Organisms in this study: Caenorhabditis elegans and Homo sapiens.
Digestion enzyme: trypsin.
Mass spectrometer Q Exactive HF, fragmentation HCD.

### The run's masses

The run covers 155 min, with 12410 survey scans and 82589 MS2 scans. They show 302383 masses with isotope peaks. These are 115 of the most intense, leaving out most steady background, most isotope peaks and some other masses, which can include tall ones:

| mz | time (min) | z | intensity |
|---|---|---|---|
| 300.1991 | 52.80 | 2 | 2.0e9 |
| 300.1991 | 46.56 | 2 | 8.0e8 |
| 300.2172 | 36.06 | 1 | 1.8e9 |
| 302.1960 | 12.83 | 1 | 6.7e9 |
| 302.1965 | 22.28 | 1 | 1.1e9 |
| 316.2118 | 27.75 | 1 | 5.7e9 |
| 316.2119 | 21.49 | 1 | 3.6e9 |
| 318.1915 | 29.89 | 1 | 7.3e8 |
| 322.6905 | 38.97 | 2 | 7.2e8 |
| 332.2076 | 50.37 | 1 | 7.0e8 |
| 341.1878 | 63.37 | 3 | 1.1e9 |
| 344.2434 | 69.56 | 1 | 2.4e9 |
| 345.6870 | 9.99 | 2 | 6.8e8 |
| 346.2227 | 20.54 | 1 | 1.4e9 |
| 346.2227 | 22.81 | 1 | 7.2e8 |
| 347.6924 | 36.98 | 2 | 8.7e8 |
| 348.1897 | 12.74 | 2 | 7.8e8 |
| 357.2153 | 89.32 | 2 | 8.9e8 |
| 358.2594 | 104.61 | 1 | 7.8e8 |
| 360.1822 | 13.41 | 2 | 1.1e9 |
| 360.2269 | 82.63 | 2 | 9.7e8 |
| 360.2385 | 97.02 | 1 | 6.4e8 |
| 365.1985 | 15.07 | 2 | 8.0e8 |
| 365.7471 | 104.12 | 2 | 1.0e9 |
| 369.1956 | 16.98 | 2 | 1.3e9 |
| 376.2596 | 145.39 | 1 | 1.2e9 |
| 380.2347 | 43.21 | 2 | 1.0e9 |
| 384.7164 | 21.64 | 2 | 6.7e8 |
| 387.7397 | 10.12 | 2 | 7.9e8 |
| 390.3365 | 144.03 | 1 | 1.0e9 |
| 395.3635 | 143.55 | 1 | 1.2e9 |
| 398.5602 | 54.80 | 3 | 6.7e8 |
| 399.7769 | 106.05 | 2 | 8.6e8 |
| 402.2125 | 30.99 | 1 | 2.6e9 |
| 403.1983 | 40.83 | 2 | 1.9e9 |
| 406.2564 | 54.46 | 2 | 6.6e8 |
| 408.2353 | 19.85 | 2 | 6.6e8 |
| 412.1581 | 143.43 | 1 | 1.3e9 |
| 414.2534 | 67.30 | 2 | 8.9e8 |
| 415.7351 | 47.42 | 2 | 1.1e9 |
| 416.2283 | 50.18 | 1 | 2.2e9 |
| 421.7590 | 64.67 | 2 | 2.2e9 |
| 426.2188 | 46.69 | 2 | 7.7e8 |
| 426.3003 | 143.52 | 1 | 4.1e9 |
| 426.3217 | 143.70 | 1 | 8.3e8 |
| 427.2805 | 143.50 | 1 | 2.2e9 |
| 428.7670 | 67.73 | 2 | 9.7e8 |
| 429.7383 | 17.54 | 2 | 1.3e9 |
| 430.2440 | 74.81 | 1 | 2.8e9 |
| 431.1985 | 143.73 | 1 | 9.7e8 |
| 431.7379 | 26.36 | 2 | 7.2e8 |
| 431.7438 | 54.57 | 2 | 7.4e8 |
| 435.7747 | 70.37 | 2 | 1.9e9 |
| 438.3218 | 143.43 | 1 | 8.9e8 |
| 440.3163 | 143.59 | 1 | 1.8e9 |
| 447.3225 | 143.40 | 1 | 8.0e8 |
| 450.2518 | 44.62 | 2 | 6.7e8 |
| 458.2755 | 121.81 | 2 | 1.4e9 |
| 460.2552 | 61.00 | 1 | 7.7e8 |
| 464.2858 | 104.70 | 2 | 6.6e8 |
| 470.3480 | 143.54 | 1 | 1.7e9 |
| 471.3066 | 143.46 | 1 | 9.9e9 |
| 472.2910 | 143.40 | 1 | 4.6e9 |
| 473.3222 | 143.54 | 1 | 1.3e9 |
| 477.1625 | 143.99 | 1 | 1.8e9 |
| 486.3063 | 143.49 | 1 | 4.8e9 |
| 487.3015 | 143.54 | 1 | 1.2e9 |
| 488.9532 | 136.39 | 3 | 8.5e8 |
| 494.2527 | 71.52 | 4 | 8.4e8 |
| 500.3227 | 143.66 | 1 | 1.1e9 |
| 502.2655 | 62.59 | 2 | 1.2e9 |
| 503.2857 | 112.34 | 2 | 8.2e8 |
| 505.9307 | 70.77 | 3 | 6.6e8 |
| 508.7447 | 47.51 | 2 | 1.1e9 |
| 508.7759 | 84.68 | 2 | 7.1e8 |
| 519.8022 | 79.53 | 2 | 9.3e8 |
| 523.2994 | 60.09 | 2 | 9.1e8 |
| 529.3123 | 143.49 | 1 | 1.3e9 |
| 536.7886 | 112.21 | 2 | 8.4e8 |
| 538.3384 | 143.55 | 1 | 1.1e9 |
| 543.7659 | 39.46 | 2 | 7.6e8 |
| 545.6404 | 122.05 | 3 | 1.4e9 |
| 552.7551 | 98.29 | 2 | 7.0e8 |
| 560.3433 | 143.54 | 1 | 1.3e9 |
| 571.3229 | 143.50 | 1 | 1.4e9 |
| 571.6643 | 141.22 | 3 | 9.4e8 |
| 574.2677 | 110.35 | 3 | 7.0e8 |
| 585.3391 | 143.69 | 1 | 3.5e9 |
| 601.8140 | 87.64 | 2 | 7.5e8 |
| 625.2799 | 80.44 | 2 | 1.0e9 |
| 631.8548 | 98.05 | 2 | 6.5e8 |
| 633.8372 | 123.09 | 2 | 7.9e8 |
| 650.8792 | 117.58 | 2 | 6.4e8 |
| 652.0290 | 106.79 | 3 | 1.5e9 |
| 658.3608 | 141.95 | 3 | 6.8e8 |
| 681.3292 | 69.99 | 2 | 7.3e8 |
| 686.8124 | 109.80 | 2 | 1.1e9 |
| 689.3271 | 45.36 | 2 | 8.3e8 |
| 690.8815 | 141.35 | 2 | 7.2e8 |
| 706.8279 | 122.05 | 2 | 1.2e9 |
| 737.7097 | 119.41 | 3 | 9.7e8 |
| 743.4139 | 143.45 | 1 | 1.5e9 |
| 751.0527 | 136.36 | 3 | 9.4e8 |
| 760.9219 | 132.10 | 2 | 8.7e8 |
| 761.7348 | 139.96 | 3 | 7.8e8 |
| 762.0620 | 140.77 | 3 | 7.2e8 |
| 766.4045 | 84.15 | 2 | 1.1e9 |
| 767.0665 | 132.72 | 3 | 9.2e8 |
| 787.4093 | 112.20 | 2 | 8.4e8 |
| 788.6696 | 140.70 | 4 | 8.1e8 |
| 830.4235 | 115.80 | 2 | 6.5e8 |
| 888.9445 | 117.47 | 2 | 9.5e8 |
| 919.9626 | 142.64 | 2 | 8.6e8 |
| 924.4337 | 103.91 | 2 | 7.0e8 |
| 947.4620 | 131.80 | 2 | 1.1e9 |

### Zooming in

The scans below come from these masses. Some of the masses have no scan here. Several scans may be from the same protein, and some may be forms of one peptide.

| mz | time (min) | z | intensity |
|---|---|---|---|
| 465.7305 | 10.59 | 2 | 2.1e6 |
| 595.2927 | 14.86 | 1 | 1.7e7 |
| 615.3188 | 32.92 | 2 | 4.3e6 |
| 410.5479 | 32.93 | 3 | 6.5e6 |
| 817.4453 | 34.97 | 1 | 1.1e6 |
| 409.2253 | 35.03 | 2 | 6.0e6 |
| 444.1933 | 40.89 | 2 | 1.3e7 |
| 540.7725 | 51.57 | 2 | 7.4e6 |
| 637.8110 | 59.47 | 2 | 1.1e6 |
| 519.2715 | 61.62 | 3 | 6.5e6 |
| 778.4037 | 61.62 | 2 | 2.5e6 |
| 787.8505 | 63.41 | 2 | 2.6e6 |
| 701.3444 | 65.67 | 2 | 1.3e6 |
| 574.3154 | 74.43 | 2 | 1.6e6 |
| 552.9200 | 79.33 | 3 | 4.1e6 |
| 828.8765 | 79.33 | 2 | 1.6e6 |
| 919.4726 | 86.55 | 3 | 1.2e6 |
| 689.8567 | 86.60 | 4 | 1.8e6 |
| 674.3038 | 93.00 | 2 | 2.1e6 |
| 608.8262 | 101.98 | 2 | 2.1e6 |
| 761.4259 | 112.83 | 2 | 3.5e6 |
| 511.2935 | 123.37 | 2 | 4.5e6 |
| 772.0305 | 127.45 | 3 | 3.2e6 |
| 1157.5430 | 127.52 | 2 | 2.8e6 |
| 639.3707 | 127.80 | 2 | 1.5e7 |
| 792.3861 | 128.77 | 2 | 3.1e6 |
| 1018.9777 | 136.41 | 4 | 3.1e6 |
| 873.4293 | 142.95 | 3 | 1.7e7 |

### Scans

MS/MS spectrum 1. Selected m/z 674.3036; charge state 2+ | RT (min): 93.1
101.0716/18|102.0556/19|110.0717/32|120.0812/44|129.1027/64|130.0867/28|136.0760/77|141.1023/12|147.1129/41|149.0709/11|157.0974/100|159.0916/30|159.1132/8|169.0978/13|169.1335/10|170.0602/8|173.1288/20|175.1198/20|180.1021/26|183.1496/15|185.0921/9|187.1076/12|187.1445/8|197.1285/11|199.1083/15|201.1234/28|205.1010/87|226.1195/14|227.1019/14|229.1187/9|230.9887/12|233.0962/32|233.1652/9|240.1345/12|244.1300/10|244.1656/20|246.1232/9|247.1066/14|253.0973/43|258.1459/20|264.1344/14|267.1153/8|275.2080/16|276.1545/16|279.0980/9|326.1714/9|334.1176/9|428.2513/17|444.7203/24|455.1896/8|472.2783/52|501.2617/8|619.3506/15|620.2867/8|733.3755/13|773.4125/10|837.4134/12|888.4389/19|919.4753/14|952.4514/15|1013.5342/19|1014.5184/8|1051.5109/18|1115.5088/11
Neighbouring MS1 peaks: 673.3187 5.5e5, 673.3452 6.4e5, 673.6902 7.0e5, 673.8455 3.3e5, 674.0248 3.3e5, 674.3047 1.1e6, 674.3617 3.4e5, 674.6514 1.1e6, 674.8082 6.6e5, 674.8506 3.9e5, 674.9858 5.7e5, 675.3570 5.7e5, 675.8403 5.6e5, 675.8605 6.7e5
Explained peaks: y1 147.1129 | y2 276.1545 | y4 472.2783 | y5 619.3506 | y7 837.4134 | y8 952.4514 | y9 1115.5088 | b2 233.0962 | y1-H2O 129.1027 | y1-NH3 130.0867 | y2-H2O 258.1459 | y9-CH4SO 1051.5109 | a2 205.1010 | internal PVE 326.1714 | imm E 102.0556 | imm F 120.0812 | imm Y 136.0760
Possible identities:
1. TMYDAM[+15.9949]FPVEK: confident, 99%
From: cAMP-dependent protein kinase regulatory subunit (kin-2, P30625)

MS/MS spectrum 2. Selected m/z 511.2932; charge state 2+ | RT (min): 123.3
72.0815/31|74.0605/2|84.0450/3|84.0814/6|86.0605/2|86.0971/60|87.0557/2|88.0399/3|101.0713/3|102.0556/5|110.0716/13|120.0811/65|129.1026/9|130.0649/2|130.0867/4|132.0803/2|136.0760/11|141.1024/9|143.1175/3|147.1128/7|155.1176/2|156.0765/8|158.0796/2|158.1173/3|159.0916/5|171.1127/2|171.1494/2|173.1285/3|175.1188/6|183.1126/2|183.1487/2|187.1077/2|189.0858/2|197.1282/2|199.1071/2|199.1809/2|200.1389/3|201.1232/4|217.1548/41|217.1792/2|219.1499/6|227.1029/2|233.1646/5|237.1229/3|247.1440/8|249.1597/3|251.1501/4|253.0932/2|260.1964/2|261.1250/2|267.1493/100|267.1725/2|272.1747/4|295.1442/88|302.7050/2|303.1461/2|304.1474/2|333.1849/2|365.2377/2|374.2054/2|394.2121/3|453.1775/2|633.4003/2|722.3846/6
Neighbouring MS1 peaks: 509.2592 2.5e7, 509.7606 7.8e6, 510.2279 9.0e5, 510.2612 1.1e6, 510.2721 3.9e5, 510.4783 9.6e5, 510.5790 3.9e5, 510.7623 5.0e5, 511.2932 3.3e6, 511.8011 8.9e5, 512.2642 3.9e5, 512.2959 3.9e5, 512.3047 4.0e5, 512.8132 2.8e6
Explained peaks: none
Possible identities: no confident match

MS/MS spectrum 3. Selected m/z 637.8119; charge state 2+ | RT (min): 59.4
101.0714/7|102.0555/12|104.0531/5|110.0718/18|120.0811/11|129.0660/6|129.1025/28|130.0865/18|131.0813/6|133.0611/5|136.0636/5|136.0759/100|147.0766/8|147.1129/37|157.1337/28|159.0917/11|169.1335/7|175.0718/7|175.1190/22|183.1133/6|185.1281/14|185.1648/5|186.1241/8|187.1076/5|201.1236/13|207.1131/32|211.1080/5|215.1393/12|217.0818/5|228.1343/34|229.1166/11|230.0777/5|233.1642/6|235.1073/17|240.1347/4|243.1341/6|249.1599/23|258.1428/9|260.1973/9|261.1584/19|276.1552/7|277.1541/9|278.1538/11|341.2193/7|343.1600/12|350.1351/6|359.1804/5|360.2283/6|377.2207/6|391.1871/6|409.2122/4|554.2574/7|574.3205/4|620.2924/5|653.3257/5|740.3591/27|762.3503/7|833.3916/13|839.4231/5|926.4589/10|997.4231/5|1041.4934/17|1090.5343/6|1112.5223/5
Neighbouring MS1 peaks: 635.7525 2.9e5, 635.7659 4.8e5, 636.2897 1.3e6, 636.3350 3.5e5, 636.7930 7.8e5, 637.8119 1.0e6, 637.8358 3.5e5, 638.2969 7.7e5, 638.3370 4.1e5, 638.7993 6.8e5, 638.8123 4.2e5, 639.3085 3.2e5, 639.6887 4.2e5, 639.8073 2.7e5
Explained peaks: y1 147.1129 | y2 276.1552 | y3 391.1871 | y6 762.3503 | y7 833.3916 | b2 229.1166 | b3 343.1600 | y1-H2O 129.1025 | y1-NH3 130.0865 | y2-H2O 258.1428 | b2-H2O 211.1080 | a2 201.1236 | imm E 102.0555
Possible identities:
1. LDNVALEEDEK: confident, 99%
From: Homeobox protein cut-like (CELE_Y56A3A.7, A7DTF5)

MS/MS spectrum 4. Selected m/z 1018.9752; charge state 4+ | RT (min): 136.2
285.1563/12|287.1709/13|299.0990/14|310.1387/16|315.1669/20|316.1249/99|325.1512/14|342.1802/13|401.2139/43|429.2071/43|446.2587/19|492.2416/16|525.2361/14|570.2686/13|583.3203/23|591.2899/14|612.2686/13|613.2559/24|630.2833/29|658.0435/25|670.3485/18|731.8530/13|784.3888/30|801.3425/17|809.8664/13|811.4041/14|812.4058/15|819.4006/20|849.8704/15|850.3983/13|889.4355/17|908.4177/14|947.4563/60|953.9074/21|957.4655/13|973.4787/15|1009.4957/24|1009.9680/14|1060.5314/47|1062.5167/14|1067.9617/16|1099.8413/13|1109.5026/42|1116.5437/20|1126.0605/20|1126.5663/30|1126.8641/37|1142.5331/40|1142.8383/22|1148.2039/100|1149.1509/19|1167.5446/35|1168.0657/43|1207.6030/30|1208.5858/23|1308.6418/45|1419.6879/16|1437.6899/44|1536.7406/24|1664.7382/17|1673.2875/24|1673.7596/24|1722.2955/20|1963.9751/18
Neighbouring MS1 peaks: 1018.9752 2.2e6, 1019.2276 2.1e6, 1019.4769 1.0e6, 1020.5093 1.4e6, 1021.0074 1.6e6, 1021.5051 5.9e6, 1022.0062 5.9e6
Explained peaks: y4 446.2587 | y5 583.3203 | y6 670.3485 | y7 784.3888 | y8 947.4563 | y9 1060.5314 | y10 1207.6030 | y11 1308.6418 | y12 1437.6899 | y13 1536.7406 | y21(2+) 1168.0657 | y30(2+) 1673.7596 | y31(2+) 1722.2955 | b4 316.1249 | b5 429.2071 | b7 630.2833 | y12-H2O 1419.6879 | y30-H2O(2+) 1664.7382 | b4-NH3 299.0990 | b6-H2O 525.2361 | b7-H2O 612.2686 | b7-NH3 613.2559 | a5 401.2139 | internal GIN 285.1563 | internal PPD 310.1387 | internal INS 315.1669
Possible identities:
1. NSGGINSPPDSIVM[+15.9949]ESHPSWGQ[+0.9840]GGQVETFLYNSHGIEK: unlikely, 35%
2. NSGGINSPPDSIVM[+15.9949]ESHPSWGQGGQ[+0.9840]VETFLYNSHGIEK: unlikely, 25%
3. NSGGINSPPDSIVM[+15.9949]ESHPSWGQGGQVETFLYNSHGIEK picked at isotope +1: unlikely, 15%
From: Intermediate filament protein ifb-2 (ifb-2, Q19286), if the peptide is right

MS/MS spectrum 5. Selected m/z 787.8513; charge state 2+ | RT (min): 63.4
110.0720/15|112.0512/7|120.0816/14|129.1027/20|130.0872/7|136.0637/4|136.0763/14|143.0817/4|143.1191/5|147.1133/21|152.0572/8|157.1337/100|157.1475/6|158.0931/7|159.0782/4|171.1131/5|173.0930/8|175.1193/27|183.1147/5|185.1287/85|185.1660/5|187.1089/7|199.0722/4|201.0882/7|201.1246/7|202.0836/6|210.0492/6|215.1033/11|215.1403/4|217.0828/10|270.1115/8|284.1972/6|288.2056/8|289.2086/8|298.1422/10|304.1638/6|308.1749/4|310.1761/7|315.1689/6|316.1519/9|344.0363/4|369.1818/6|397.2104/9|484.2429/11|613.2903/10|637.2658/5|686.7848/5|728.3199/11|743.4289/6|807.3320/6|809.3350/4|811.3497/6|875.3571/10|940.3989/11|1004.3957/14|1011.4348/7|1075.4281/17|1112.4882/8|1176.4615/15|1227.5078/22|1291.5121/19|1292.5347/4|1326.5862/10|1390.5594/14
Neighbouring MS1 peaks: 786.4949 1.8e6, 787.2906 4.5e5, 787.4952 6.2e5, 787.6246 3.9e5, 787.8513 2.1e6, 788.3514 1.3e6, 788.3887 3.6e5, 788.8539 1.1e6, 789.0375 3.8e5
Explained peaks: y1 147.1133 | y2 310.1761 | y3 397.2104 | y4 484.2429 | y5 613.2903 | y6 728.3199 | y7 875.3571 | y8 1004.3957 | y9 1075.4281 | y10 1176.4615 | y11 1291.5121 | y12 1390.5594 | b2 185.1287 | b3 284.1972 | y1-H2O 129.1027 | y1-NH3 130.0872 | y7-CH4SO 811.3497 | y8-CH4SO 940.3989 | y9-CH4SO 1011.4348 | y11-CH4SO 1227.5078 | y12-H2O(2+) 686.7848 | a2 157.1337 | internal TA 173.0930 | internal VD-CO 187.1089 | internal DT-H2O 199.0722 | internal AE 201.0882 | internal VD 215.1033 | internal DT 217.0828 | internal VDT-H2O 298.1422 | internal VDT 316.1519 | imm Y 136.0763
Possible identities:
1. AIVDTAEM[+15.9949]DESSYK: confident, 99%
From: Saposin B-type domain-containing protein (CELE_F30A10.14, A5Z2U9)

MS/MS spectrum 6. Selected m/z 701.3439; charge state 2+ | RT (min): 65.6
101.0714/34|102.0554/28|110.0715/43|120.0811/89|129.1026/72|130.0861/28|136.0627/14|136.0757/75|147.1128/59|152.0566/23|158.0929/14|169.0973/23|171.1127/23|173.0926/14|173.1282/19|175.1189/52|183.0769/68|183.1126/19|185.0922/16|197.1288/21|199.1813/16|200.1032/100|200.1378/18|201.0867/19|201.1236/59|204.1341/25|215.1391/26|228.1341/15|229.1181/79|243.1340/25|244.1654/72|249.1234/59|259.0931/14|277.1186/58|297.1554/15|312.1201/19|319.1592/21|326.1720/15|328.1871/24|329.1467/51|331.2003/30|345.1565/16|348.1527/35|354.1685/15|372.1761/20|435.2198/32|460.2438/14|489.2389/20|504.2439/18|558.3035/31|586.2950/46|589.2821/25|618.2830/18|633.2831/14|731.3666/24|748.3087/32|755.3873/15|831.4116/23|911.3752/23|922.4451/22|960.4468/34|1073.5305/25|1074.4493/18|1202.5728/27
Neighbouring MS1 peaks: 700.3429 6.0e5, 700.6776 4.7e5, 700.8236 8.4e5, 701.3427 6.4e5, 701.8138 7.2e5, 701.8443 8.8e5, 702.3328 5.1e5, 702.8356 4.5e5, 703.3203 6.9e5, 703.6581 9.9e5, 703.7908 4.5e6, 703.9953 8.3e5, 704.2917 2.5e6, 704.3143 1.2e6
Explained peaks: y1 147.1128 | y2 244.1654 | y3 331.2003 | y4 460.2438 | y5 589.2821 | y7 831.4116 | y8 960.4468 | y9 1073.5305 | y10 1202.5728 | b2 200.1032 | b3 329.1467 | y1-H2O 129.1026 | y1-NH3 130.0861 | b2-NH3 183.0769 | b3-NH3 312.1201 | internal EIE-H2O 354.1685 | internal EIE 372.1761 | imm Q 101.0714 | imm E 102.0554
Possible identities:
1. AQEIEEIEESPK: confident, 99%
From: Homeobox domain-containing protein (ceh-100, Q7K714)
Further peaks fit a co-eluting peptide: RNESVPAQSGDQVLEEANR (3+), giving y1 175.1189 | y4 489.2389 | b5 586.2950 | y5 618.2830 | y6 731.3666

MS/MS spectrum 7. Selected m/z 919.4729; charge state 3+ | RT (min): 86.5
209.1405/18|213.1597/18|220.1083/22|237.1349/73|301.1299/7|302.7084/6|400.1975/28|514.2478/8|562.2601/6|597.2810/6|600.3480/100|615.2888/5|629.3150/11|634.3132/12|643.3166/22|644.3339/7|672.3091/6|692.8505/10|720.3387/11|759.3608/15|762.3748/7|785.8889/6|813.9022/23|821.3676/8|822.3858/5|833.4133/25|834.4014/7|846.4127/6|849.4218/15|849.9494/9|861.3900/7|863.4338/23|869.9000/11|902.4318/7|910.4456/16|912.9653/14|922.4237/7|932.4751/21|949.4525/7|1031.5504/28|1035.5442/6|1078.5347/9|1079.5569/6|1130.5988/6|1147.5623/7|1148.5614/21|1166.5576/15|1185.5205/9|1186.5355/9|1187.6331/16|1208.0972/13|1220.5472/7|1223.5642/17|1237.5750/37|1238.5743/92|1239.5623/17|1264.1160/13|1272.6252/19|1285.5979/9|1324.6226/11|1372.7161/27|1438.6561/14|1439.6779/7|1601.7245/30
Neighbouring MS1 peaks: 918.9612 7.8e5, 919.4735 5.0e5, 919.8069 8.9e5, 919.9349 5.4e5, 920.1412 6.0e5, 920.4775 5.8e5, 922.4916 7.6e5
Explained peaks: y5 634.3132 | y6 762.3748 | y7 833.4133 | y8 932.4751 | y9 1031.5504 | y10 1130.5988 | y11 1187.6331 | y13 1372.7161 | y19(2+) 1035.5442 | y22(2+) 1208.0972 | y23(2+) 1272.6252 | b2 213.1597 | b10 1148.5614 | b11 1285.5979 | b11(2+) 643.3166 | b12(2+) 692.8505 | b15(2+) 813.9022 | b16(2+) 863.4338 | b17(2+) 912.9653 | y23-NH3(2+) 1264.1160
Possible identities:
1. LVESEEGRFTHVGQGVVVAQQETTR: confident, 99%
From: Intermediate filament protein ifb-2 (ifb-2, Q19286)

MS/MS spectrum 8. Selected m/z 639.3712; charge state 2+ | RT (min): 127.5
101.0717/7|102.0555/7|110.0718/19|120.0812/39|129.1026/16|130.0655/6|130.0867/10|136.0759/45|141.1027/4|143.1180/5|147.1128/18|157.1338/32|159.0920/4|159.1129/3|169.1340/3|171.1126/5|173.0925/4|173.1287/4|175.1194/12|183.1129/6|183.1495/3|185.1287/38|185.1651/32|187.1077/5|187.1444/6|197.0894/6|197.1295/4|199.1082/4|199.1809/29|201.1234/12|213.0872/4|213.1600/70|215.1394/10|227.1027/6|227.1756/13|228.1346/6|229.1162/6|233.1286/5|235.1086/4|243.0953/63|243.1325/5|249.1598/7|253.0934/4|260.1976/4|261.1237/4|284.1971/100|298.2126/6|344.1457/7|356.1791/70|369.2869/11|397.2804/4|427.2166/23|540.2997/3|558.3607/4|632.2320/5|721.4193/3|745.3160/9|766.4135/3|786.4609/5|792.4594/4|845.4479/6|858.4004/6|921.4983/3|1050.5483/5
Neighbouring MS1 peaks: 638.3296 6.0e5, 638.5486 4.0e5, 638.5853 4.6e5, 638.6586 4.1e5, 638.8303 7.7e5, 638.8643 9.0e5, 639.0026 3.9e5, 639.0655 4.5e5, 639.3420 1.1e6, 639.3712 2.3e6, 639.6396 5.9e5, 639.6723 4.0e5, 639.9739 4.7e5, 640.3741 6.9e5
Explained peaks: y1 147.1128 | y2 260.1976 | y5 558.3607 | y6 721.4193 | y7 792.4594 | y8 921.4983 | y9 1050.5483 | b2 227.1756 | y1-H2O 129.1026 | y1-NH3 130.0867 | a2 199.1809 | imm E 102.0555 | imm Y 136.0759
Possible identities:
1. ILEEAYANLLK picked at isotope +1: likely, 75%
From: Homeobox domain-containing protein (ceh-100, Q7K714), if the peptide is right

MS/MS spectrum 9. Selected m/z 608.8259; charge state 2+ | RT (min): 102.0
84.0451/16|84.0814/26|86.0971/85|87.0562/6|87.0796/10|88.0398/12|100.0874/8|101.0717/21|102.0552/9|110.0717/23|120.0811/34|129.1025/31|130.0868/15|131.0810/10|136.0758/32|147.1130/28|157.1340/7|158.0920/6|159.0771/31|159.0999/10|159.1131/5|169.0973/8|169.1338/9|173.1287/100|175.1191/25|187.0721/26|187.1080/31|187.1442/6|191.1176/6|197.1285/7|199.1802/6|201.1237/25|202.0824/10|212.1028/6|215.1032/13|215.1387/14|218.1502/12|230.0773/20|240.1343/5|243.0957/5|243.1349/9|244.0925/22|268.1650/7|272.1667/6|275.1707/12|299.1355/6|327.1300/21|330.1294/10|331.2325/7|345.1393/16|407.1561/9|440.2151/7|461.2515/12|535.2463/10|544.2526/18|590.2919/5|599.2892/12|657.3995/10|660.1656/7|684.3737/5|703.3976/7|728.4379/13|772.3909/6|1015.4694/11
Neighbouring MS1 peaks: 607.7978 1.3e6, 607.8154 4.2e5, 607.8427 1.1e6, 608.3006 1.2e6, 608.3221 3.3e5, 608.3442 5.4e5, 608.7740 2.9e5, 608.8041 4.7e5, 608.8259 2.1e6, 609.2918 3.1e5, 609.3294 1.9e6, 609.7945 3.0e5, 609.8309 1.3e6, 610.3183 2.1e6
Explained peaks: y1 147.1130 | y2 218.1502 | y3 331.2325 | y7 703.3976 | b2 215.1032 | b3 330.1294 | y1-H2O 129.1025 | y1-NH3 130.0868 | y2-NH3 201.1237 | a1 88.0398 | a2 187.1080 | imm E-H2O 84.0451 | imm K-NH3 84.0814 | imm L/I 86.0971 | imm E 102.0552
Possible identities:
1. DVDAIVSGEIAK: confident, 99%
From: Protein-tyrosine-phosphatase (CELE_Y113G7C.1, Q9XWA6)

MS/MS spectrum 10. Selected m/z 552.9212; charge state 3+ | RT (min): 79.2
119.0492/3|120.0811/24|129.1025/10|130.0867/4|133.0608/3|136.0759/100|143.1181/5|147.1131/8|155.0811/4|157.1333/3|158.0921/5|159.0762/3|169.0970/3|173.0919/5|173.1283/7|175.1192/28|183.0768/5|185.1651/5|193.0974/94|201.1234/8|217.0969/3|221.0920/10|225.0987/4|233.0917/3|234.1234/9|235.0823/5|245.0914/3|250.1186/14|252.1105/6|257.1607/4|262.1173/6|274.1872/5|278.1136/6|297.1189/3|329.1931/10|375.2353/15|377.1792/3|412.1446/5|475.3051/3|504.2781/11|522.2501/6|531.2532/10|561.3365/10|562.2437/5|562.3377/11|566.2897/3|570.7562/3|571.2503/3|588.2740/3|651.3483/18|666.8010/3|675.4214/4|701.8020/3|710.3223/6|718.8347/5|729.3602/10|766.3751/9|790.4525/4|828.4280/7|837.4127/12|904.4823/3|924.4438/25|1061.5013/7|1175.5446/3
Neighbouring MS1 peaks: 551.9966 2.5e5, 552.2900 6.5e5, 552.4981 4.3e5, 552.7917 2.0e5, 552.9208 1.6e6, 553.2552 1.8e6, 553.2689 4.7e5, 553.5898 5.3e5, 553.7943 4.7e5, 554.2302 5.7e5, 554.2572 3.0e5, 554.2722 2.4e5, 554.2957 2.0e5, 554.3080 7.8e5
Explained peaks: y1 175.1192 | y2 274.1872 | y3 375.2353 | y4 504.2781 | y5 651.3483 | y6 766.3751 | y7 837.4127 | y8 924.4438 | y9 1061.5013 | y9(2+) 531.2532 | y10 1175.5446 | y10(2+) 588.2740 | y12(2+) 718.8347 | b2 221.0920 | y1-NH3 158.0921 | y2-NH3 257.1607 | y9-H2O(2+) 522.2501 | y12-NH3(2+) 710.3223 | a2 193.0974 | internal SA 159.0762 | internal TV-CO 173.1283 | internal TV 201.1234 | internal HS 225.0987 | internal NF-CO 234.1234 | internal NH 252.1105 | internal NF 262.1173 | imm F 120.0811 | imm Y 136.0759
Possible identities:
1. GYNFNHSADFETVR: confident, 99%
From: Actin-related protein 2 (arx-2, P53489)
Further peaks fit a co-eluting peptide: NYVYLYDR (2+), giving b2 278.1136 | b3 377.1792 | y4 566.2897 | y5 729.3602 | y6 828.4280

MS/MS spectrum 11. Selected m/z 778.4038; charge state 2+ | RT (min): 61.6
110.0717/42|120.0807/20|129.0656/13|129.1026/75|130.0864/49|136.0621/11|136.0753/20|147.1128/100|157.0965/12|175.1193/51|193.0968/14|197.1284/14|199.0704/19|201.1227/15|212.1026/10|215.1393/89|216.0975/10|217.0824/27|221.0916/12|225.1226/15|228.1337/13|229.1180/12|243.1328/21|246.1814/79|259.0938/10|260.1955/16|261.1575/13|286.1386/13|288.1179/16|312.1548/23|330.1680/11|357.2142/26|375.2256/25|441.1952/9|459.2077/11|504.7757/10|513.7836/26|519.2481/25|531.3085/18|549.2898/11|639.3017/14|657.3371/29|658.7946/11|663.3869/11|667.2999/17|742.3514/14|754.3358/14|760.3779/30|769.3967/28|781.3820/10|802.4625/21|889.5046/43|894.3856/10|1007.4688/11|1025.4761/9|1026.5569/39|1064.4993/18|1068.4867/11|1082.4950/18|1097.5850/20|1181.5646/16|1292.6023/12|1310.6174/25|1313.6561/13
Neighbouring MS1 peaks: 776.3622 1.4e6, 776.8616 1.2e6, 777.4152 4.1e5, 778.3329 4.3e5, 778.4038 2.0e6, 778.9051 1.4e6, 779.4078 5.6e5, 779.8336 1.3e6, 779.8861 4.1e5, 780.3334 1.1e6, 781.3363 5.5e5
Explained peaks: y1 147.1128 | y2 246.1814 | y3 375.2256 | y5 531.3085 | y8 802.4625 | y9 889.5046 | y10 1026.5569 | y10(2+) 513.7836 | y11 1097.5850 | y13 1313.6561 | y13(2+) 657.3371 | b2 243.1328 | b3 330.1680 | b4 459.2077 | b6 667.2999 | b7 754.3358 | b10 1025.4761 | b11 1082.4950 | b12 1181.5646 | b13 1310.6174 | y1-H2O 129.1026 | y1-NH3 130.0864 | y3-H2O 357.2142 | y10-H2O(2+) 504.7757 | b2-H2O 225.1226 | b3-H2O 312.1548 | b4-H2O 441.1952 | b9-H2O 894.3856 | b10-H2O 1007.4688 | b11-H2O 1064.4993 | b13-H2O 1292.6023 | a2 215.1393 | prec-H2O(2+) 769.3967 | internal GV 157.0965 | internal SE-H2O 199.0704 | internal IS 201.1227 | internal SE 217.0824 | internal VE 229.1180 | internal GVE 286.1386 | internal SEA 288.1179 | imm H 110.0717
Possible identities:
1. EISEAHSGTIGVEVK: confident, 99%
From: Intermediate filament protein ifb-2 (ifb-2, Q19286)

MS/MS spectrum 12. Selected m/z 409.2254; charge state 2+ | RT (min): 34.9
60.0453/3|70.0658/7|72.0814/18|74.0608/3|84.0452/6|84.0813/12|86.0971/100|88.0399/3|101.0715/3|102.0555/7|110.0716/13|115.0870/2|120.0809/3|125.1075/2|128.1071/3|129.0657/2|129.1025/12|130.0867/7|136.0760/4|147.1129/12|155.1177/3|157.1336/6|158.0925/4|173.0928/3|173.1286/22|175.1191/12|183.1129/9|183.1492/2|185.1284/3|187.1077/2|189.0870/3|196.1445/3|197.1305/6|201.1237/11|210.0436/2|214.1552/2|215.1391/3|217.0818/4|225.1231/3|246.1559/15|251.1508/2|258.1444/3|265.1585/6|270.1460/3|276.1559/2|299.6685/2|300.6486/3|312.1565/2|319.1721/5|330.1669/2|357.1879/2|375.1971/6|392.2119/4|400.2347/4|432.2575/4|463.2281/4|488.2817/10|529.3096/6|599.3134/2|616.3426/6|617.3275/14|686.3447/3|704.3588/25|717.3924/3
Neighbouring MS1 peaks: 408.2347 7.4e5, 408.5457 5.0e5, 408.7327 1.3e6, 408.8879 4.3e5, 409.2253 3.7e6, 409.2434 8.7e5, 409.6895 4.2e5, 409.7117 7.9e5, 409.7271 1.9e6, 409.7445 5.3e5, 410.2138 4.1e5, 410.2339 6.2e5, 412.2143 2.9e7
Explained peaks: y1 175.1191 | y2 246.1559 | y3 375.1971 | y4 488.2817 | y5 617.3275 | y6 704.3588 | b2 201.1237 | b3 330.1669 | y1-NH3 158.0925 | y3-H2O 357.1879 | y5-H2O 599.3134 | y6-H2O 686.3447 | b2-H2O 183.1129 | b3-H2O 312.1565 | a2 173.1286 | internal SE-CO 189.0870 | internal SE 217.0818 | imm S 60.0453 | imm E-H2O 84.0452 | imm L/I 86.0971 | imm E 102.0555
Possible identities:
1. LSELEAR: confident, 99%
From: Intermediate filament protein ifb-2 (ifb-2, Q19286)

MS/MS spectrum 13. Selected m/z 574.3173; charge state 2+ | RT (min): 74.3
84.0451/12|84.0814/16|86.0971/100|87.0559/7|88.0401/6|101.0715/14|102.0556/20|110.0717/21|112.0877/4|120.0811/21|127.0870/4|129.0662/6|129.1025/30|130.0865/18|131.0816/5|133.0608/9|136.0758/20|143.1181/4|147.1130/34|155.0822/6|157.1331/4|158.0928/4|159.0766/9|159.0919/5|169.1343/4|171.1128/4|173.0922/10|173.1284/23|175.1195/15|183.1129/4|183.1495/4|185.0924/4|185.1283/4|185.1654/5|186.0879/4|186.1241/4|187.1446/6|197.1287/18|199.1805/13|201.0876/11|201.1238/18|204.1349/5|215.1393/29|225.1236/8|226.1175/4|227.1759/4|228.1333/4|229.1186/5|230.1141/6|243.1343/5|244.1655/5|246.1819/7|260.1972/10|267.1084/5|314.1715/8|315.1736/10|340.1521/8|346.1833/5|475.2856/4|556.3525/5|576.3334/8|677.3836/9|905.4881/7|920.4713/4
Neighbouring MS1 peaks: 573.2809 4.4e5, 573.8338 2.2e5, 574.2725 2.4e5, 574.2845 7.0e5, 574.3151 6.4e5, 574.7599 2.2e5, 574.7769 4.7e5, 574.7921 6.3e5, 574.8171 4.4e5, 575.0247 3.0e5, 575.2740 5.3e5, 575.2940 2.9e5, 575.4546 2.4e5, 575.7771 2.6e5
Explained peaks: y1 147.1130 | y2 246.1819 | y4 475.2856 | y5 576.3334 | y6 677.3836 | y8 905.4881 | b2 243.1343 | y1-H2O 129.1025 | y1-NH3 130.0865 | b2-H2O 225.1236 | b3-H2O 340.1521 | a1 102.0556 | a2 215.1393 | imm E-H2O 84.0451 | imm K-NH3 84.0814 | imm L/I 86.0971 | imm D 88.0401 | imm Q 101.0715
Possible identities:
1. ELDLTTTQVK: confident, 99%
From: Homeobox domain-containing protein (ceh-100, Q7K714)

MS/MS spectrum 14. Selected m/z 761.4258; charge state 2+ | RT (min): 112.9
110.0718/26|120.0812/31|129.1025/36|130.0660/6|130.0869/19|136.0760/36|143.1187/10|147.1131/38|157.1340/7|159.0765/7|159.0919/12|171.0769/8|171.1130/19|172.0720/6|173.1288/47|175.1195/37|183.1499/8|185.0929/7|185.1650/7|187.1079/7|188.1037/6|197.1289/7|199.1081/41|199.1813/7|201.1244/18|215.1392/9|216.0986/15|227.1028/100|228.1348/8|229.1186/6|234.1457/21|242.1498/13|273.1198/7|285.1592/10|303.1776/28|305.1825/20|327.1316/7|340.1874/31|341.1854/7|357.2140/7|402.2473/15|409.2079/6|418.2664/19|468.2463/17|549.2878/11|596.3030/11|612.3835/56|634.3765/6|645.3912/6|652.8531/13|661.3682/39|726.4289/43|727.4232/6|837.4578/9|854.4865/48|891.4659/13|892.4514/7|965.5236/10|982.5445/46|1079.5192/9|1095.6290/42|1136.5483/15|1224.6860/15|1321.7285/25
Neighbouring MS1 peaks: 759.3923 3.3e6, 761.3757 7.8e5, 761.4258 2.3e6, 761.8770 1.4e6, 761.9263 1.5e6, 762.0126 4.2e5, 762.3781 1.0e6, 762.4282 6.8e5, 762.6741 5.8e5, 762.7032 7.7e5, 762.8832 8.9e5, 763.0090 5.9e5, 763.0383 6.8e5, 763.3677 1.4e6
Explained peaks: y1 175.1195 | y2 303.1776 | y3 402.2473 | y5 612.3835 | y6 726.4289 | y7 854.4865 | y8 982.5445 | y9 1095.6290 | y10 1224.6860 | y11 1321.7285 | y11(2+) 661.3682 | b2 201.1244 | y7-NH3 837.4578 | y8-NH3 965.5236 | y11-NH3(2+) 652.8531 | b4-H2O 409.2079 | b8-H2O 892.4514 | a2 173.1288 | internal PE-CO 199.1081 | internal PE 227.1028 | internal VQ 228.1348 | internal LQ 242.1498 | internal LPE 340.1874 | internal PELQ 468.2463 | internal PELQQ 596.3030
Possible identities:
1. SLPELQQNPLVQR: confident, 99%
From: Protein phosphatase 2B regulatory subunit cnb-1 (cnb-1, G5EDN6) (or a close relative)

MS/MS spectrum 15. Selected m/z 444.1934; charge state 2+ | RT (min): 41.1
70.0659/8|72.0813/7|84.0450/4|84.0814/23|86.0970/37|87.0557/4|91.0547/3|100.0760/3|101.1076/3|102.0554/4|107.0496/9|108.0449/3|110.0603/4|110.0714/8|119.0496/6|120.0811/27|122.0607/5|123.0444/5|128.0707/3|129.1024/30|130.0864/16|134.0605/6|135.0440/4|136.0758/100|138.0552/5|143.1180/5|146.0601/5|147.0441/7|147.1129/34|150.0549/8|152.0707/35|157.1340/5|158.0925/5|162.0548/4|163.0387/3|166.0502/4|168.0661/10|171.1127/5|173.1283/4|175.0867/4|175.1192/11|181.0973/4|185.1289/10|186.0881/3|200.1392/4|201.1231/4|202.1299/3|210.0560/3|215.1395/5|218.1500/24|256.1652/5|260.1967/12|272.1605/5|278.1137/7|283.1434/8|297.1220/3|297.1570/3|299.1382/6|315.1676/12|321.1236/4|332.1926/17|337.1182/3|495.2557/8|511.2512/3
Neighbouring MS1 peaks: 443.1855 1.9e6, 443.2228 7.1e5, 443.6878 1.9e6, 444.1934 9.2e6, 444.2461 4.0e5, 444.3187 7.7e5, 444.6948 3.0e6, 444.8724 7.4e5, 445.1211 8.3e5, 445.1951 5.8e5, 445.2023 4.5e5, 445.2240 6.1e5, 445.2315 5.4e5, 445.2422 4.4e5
Explained peaks: none
Possible identities: unidentified

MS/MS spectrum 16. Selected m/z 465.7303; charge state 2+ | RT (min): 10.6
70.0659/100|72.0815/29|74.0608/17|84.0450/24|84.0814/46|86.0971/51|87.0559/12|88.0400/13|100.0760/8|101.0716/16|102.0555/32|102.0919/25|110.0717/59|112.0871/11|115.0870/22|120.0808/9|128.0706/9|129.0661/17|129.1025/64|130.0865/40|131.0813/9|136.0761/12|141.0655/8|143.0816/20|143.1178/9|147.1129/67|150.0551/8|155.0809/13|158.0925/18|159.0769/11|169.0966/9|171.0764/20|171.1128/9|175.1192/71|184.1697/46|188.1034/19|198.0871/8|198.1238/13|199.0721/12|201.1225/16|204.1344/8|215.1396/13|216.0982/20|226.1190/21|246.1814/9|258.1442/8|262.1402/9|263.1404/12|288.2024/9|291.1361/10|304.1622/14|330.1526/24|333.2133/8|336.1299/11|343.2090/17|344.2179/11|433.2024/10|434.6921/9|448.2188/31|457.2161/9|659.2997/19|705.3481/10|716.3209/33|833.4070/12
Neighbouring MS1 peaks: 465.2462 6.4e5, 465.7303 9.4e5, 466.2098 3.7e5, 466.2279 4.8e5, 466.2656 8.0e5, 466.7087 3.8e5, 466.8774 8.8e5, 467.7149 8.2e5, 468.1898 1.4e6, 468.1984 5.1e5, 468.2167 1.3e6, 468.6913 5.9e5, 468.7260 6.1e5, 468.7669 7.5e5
Explained peaks: y1 147.1129 | y2 246.1814 | y3 333.2133 | y6 705.3481 | y7 833.4070 | b2 226.1190 | y1-H2O 129.1025 | y1-NH3 130.0865 | a2 198.1238 | prec-NH3(2+) 457.2161 | imm P 70.0659 | imm V 72.0815 | imm E-H2O 84.0450 | imm K-NH3 84.0814 | imm N 87.0559 | imm Q 101.0716 | imm E 102.0555
Possible identities:
1. PQENESVK: probable, 85%
From: Homeobox protein cut-like (CELE_Y56A3A.7, A7DTF5)

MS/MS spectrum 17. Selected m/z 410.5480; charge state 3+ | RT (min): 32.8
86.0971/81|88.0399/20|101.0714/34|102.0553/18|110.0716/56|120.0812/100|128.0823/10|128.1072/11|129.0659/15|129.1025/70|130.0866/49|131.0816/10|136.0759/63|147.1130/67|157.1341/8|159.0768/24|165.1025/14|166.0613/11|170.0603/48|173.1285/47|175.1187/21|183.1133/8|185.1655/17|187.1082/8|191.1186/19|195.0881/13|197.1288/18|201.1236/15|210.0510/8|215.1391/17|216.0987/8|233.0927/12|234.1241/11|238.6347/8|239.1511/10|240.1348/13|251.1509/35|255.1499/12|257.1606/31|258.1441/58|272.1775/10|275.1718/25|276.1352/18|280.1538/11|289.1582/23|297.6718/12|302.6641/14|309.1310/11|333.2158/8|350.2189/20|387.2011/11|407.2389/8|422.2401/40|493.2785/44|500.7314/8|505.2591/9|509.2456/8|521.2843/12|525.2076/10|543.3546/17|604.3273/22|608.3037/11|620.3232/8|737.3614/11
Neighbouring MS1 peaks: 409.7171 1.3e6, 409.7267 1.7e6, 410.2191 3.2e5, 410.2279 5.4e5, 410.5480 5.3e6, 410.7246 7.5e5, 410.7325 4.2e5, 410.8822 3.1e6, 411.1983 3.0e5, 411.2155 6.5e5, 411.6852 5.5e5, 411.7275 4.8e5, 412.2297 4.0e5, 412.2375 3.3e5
Explained peaks: y1 147.1130 | y2 275.1718 | y3 422.2401 | y4 493.2785 | y5 608.3037 | y9(2+) 509.2456 | b3 350.2189 | b4 407.2389 | b5 521.2843 | b7 737.3614 | y1-H2O 129.1025 | y1-NH3 130.0866 | y2-H2O 257.1606 | y2-NH3 258.1441 | y9-NH3(2+) 500.7314 | b6-H2O(2+) 302.6641 | a2 185.1655 | internal HG 195.0881 | internal NT 216.0987 | internal LH 251.1509 | internal FQ 276.1352 | internal HGN 309.1310 | imm L/I 86.0971 | imm D 88.0399 | imm Q 101.0714 | imm H 110.0716 | imm F 120.0812
Possible identities:
1. VLHGNTDAFQK: confident, 99%
From: Actin-related protein 2 (arx-2, P53489)

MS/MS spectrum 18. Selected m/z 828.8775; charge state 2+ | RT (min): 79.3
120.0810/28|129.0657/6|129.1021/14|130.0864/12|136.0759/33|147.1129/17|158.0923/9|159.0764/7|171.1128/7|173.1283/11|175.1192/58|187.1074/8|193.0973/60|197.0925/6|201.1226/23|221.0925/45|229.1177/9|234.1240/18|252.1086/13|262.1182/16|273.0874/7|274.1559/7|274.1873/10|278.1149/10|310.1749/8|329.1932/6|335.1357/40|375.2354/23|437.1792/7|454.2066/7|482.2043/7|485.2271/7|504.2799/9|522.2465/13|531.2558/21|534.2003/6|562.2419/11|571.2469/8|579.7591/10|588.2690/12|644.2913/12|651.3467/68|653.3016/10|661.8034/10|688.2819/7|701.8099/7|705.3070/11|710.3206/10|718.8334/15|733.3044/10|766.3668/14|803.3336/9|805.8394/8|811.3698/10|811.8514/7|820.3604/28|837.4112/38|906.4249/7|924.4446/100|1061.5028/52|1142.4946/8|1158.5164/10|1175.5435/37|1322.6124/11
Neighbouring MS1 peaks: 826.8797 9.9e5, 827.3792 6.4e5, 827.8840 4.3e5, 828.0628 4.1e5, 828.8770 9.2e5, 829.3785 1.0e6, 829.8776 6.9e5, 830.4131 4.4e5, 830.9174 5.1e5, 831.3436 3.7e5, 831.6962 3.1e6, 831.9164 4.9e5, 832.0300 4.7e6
The same neutral mass as scan 10, in a different charge state and at about the same time. Recurring here: scan 10's y5, y6, y7, y8, y9, y9(2+), y10 and y12(2+).
Explained peaks: y1 175.1192 | y2 274.1873 | y3 375.2354 | y4 504.2799 | y5 651.3467 | y6 766.3668 | y7 837.4112 | y8 924.4446 | y9 1061.5028 | y9(2+) 531.2558 | y10 1175.5435 | y11 1322.6124 | y12(2+) 718.8334 | b2 221.0925 | b3 335.1357 | b4 482.2043 | b6 733.3044 | y1-NH3 158.0923 | y8-H2O 906.4249 | y9-H2O(2+) 522.2465 | y10-NH3 1158.5164 | y10-NH3(2+) 579.7591 | y11-NH3(2+) 653.3016 | y12-NH3(2+) 710.3206 | a2 193.0973 | a4 454.2066 | a6 705.3070 | prec-NH3(2+) 820.3604 | internal SA 159.0764 | internal TV-CO 173.1283 | internal TV 201.1226 | internal NF-CO 234.1240 | internal NH 252.1086 | internal NF 262.1182 | internal YN 278.1149 | imm F 120.0810 | imm Y 136.0759
Possible identities:
1. GYNFNHSADFETVR: confident, 99%
From: Actin-related protein 2 (arx-2, P53489)

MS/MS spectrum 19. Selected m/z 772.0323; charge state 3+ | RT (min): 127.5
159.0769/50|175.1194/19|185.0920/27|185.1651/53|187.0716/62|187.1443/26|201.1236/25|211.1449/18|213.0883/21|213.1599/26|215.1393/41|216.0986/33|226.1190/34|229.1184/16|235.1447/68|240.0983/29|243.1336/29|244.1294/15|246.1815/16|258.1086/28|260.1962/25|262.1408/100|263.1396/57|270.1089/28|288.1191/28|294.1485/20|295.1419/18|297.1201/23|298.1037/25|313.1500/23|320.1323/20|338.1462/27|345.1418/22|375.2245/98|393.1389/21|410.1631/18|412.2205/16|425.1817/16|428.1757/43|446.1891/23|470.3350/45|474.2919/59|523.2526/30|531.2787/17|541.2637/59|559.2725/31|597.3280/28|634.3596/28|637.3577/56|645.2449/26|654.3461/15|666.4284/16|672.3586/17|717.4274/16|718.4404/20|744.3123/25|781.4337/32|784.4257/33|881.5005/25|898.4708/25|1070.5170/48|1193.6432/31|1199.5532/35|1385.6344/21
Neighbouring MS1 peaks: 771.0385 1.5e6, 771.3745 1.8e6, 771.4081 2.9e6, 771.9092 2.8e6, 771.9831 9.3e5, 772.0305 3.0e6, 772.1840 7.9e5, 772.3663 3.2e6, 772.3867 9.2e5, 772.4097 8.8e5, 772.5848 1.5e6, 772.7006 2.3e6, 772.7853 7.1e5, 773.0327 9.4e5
Explained peaks: y2 262.1408 | y3 375.2245 | y4 474.2919 | y5 637.3577 | y6 784.4257 | y7 898.4708 | y9 1070.5170 | y10 1199.5532 | y12 1385.6344 | b2 159.0769 | b3 216.0986 | b4 345.1418 | b5 446.1891 | b6 559.2725 | b7 672.3586 | y2-H2O 244.1294 | b5-H2O 428.1757 | b6-H2O 541.2637 | b7-H2O 654.3461 | a6 531.2787 | internal AGE-H2O 240.0983 | internal AGE 258.1086 | internal GET-H2O 270.1089 | internal GET 288.1191 | internal NFY 425.1817
Possible identities:
1. SAGETIIEQGEEGDNFYVIDK: confident, 99%
From: cAMP-dependent protein kinase regulatory subunit (kin-2, P30625)

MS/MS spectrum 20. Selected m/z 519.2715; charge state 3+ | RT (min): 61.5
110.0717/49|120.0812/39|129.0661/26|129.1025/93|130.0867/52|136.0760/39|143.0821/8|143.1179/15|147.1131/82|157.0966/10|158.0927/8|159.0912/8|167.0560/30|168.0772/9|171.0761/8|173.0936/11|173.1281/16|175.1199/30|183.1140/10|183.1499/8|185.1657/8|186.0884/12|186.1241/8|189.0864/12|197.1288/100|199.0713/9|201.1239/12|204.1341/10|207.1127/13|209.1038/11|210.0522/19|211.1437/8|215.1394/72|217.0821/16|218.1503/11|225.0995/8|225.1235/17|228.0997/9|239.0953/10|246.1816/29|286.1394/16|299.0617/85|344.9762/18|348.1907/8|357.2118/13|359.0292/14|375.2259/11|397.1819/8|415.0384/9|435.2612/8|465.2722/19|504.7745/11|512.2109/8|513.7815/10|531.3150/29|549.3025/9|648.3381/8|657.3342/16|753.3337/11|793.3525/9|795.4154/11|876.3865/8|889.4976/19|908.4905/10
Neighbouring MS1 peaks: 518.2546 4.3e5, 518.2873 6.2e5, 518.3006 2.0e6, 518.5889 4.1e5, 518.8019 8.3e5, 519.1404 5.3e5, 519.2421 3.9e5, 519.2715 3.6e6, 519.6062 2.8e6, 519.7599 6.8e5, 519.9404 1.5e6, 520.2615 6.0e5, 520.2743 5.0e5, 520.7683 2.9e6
The same neutral mass as scan 11, at another charge and at about the same time. Shared peaks include that scan's y1, y2, y3, y5, y9, y10(2+) and y13(2+).
Explained peaks: y1 147.1131 | y2 246.1816 | y3 375.2259 | y5 531.3150 | y9 889.4976 | y10(2+) 513.7815 | y11(2+) 549.3025 | y13(2+) 657.3342 | y1-H2O 129.1025 | y1-NH3 130.0867 | y3-H2O 357.2118 | y10-H2O(2+) 504.7745 | y13-H2O(2+) 648.3381 | b2-H2O 225.1235 | b8-H2O 793.3525 | b8-H2O(2+) 397.1819 | a2 215.1394 | internal GVE 286.1394 | imm H 110.0717
Possible identities:
1. EISEAHSGTIGVEVK: confident, 99%
From: Intermediate filament protein ifb-2 (ifb-2, Q19286)

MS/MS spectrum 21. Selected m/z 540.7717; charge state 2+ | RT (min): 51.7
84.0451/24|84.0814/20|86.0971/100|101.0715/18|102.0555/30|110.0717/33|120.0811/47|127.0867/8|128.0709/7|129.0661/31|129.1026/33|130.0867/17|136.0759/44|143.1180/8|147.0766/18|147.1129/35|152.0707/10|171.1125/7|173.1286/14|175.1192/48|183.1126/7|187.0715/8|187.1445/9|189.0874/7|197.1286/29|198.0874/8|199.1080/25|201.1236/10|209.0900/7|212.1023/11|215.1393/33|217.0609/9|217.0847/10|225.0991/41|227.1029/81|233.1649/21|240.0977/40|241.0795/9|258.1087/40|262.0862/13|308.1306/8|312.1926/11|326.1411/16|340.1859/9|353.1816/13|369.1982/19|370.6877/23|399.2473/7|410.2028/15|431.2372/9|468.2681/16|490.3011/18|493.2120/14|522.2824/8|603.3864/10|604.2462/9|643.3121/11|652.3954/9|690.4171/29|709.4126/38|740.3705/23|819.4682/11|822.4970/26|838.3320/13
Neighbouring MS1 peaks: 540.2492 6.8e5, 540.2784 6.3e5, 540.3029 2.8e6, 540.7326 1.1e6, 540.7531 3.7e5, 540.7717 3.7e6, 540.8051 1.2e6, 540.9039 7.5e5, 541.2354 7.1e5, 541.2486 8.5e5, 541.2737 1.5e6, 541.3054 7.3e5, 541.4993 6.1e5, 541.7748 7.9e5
Explained peaks: y1 175.1192 | y4 490.3011 | y5 603.3864 | y6 690.4171 | y7 819.4682 | b2 262.0862 | b2-CH4SO 198.0874 | imm E-H2O 84.0451 | imm L/I 86.0971 | imm E 102.0555
Possible identities:
1. M[+15.9949]NESITTLR: confident, 99%
From: Intermediate filament protein ifb-2 (ifb-2, Q19286)

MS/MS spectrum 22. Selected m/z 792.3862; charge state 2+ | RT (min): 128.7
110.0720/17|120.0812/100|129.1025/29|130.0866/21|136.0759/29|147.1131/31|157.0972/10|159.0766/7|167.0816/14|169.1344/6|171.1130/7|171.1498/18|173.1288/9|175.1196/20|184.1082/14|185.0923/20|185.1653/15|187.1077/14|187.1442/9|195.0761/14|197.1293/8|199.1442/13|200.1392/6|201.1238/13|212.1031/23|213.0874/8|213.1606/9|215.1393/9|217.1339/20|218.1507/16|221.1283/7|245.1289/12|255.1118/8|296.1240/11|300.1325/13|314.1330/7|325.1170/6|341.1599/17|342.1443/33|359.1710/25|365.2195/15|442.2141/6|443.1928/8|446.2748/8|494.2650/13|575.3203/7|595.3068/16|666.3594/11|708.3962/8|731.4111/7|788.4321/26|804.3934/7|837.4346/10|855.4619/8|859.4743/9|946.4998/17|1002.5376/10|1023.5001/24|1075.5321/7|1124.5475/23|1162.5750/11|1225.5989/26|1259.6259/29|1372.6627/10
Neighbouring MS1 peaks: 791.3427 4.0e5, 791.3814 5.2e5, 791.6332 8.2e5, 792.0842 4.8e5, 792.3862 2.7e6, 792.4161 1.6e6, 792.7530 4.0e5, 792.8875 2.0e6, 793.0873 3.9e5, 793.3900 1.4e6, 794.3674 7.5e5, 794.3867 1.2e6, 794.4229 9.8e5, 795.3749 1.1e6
Explained peaks: y1 147.1131 | y2 218.1507 | y3 365.2195 | y4 494.2650 | y5 595.3068 | y6 708.3962 | y7 837.4346 | y9 1023.5001 | y10 1124.5475 | y11 1225.5989 | y12 1372.6627 | b2 212.1031 | b3 359.1710 | y1-H2O 129.1025 | y1-NH3 130.0866 | y2-H2O 200.1392 | y2-NH3 201.1238 | b2-NH3 195.0761 | b3-H2O 341.1599 | b3-NH3 342.1443 | b4-H2O 442.2141 | b4-NH3 443.1928 | a2 184.1082 | internal TG 159.0766 | internal LT-CO 187.1442 | internal LT-H2O 197.1293 | internal LT 215.1393 | internal PF-CO 217.1339 | internal PF 245.1289 | imm F 120.0812
Possible identities:
1. NPFTTGEELTEFAK: confident, 99%
From: Homeobox domain-containing protein (ceh-100, Q7K714)

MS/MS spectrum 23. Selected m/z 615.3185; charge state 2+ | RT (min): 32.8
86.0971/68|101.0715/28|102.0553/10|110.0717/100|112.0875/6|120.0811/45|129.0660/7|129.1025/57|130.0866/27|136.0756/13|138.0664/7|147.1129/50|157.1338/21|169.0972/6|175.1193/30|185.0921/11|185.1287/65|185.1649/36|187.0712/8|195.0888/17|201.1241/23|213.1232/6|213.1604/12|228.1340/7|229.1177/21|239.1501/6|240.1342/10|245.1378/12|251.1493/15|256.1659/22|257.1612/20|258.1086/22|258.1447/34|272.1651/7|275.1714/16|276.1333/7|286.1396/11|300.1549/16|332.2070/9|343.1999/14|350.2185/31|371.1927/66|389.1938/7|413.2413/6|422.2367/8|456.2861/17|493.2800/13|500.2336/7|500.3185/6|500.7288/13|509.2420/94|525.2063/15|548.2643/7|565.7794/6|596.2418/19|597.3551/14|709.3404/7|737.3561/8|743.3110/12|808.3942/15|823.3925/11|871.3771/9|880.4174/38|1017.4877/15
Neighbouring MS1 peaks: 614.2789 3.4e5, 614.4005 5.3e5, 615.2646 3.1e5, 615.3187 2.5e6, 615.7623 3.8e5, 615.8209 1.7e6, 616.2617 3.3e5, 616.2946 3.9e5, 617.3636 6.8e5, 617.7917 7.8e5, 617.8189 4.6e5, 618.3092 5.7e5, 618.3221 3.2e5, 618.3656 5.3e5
Same neutral mass as scan 17, at another charge and at about the same time. The peaks in common include that scan's b3, b7, y1, y2, y3, y4 and y9(2+).
Explained peaks: y1 147.1129 | y2 275.1714 | y3 422.2367 | y4 493.2800 | y7 823.3925 | y8 880.4174 | y9 1017.4877 | y9(2+) 509.2420 | y10(2+) 565.7794 | b2 213.1604 | b3 350.2185 | b7 737.3561 | b8 808.3942 | y1-H2O 129.1025 | y1-NH3 130.0866 | y2-H2O 257.1612 | y2-NH3 258.1447 | y9-H2O(2+) 500.2336 | y9-NH3(2+) 500.7288 | b3-H2O 332.2070 | a2 185.1649 | internal DA 187.0712 | internal HG 195.0888 | internal LH 251.1493 | internal FQ 276.1333 | imm L/I 86.0971 | imm Q 101.0715 | imm H 110.0717 | imm F 120.0811
Possible identities:
1. VLHGNTDAFQK: confident, 99%
From: Actin-related protein 2 (arx-2, P53489)

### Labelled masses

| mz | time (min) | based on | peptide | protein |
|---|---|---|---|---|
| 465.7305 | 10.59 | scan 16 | PQENESVK | Homeobox protein cut-like (A7DTF5) |
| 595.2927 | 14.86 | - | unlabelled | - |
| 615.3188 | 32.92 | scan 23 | VLHGNTDAFQK | arx-2 |
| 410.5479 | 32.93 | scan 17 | VLHGNTDAFQK | arx-2 |
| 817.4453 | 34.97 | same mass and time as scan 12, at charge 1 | LSELEAR | ifb-2 |
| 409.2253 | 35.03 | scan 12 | LSELEAR | ifb-2 |
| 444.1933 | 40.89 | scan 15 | unlabelled | - |
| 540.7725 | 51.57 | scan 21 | M[+15.9949]NESITTLR | ifb-2 |
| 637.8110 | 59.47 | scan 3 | LDNVALEEDEK | Homeobox protein cut-like (A7DTF5) |
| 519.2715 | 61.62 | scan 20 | EISEAHSGTIGVEVK | ifb-2 |
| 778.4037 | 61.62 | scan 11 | EISEAHSGTIGVEVK | ifb-2 |
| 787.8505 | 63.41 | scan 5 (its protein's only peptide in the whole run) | AIVDTAEM[+15.9949]DESSYK | Saposin B-type domain-containing protein (A5Z2U9) (rests on one peptide) |
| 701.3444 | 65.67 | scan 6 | AQEIEEIEESPK | ceh-100 |
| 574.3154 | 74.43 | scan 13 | ELDLTTTQVK | ceh-100 |
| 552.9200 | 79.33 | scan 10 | GYNFNHSADFETVR | arx-2 |
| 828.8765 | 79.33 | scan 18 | GYNFNHSADFETVR | arx-2 |
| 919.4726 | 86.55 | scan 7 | LVESEEGRFTHVGQGVVVAQQETTR | ifb-2 |
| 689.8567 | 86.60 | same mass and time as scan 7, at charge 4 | LVESEEGRFTHVGQGVVVAQQETTR | ifb-2 |
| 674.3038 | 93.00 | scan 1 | TMYDAM[+15.9949]FPVEK | kin-2 |
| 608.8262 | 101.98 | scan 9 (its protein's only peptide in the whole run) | DVDAIVSGEIAK | Protein-tyrosine-phosphatase (Q9XWA6) (rests on one peptide) |
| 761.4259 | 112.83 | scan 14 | SLPELQQNPLVQR | cnb-1 (or a close relative) |
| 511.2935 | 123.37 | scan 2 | unlabelled | - |
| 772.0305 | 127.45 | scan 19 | SAGETIIEQGEEGDNFYVIDK | kin-2 |
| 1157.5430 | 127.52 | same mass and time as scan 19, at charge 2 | SAGETIIEQGEEGDNFYVIDK | kin-2 |
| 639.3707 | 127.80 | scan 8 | ILEEAYANLLK picked at isotope +1 (uncertain) | ceh-100, if the peptide is right |
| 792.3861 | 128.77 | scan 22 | NPFTTGEELTEFAK | ceh-100 |
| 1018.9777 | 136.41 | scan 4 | NSGGINSPPDSIVM[+15.9949]ESHPSWGQ[+0.9840]GGQVETFLYNSHGIEK (only a guess) | ifb-2, if the peptide is right |
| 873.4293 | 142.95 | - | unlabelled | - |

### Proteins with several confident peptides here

- Scans 1 and 19: 2 peptides of cAMP-dependent protein kinase regulatory subunit (kin-2, P30625). These scans cover residues 133-164 of its 366 residues.
- Scans 3 and 16: 2 peptides of Homeobox protein cut-like (CELE_Y56A3A.7, A7DTF5). These scans cover residues 47-54 and 442-452 of its 570 residues.
- Scans 6, 13 and 22: 3 peptides of Homeobox domain-containing protein (ceh-100, Q7K714). These scans cover residues 141-150, 305-318 and 928-939 of its 1345 residues. Scan 8 may belong here too.
- Scans 7, 11, 12, 20 and 21: 4 peptides of Intermediate filament protein ifb-2 (ifb-2, Q19286). These scans cover residues 99-113, 296-304, 307-313 and 380-404 of its 543 residues. Scan 4 may belong here too.
- Scans 10, 17, 18 and 23: 2 peptides of Actin-related protein 2 (arx-2, P53489). These scans cover residues 201-214 and 329-339 of its 395 residues.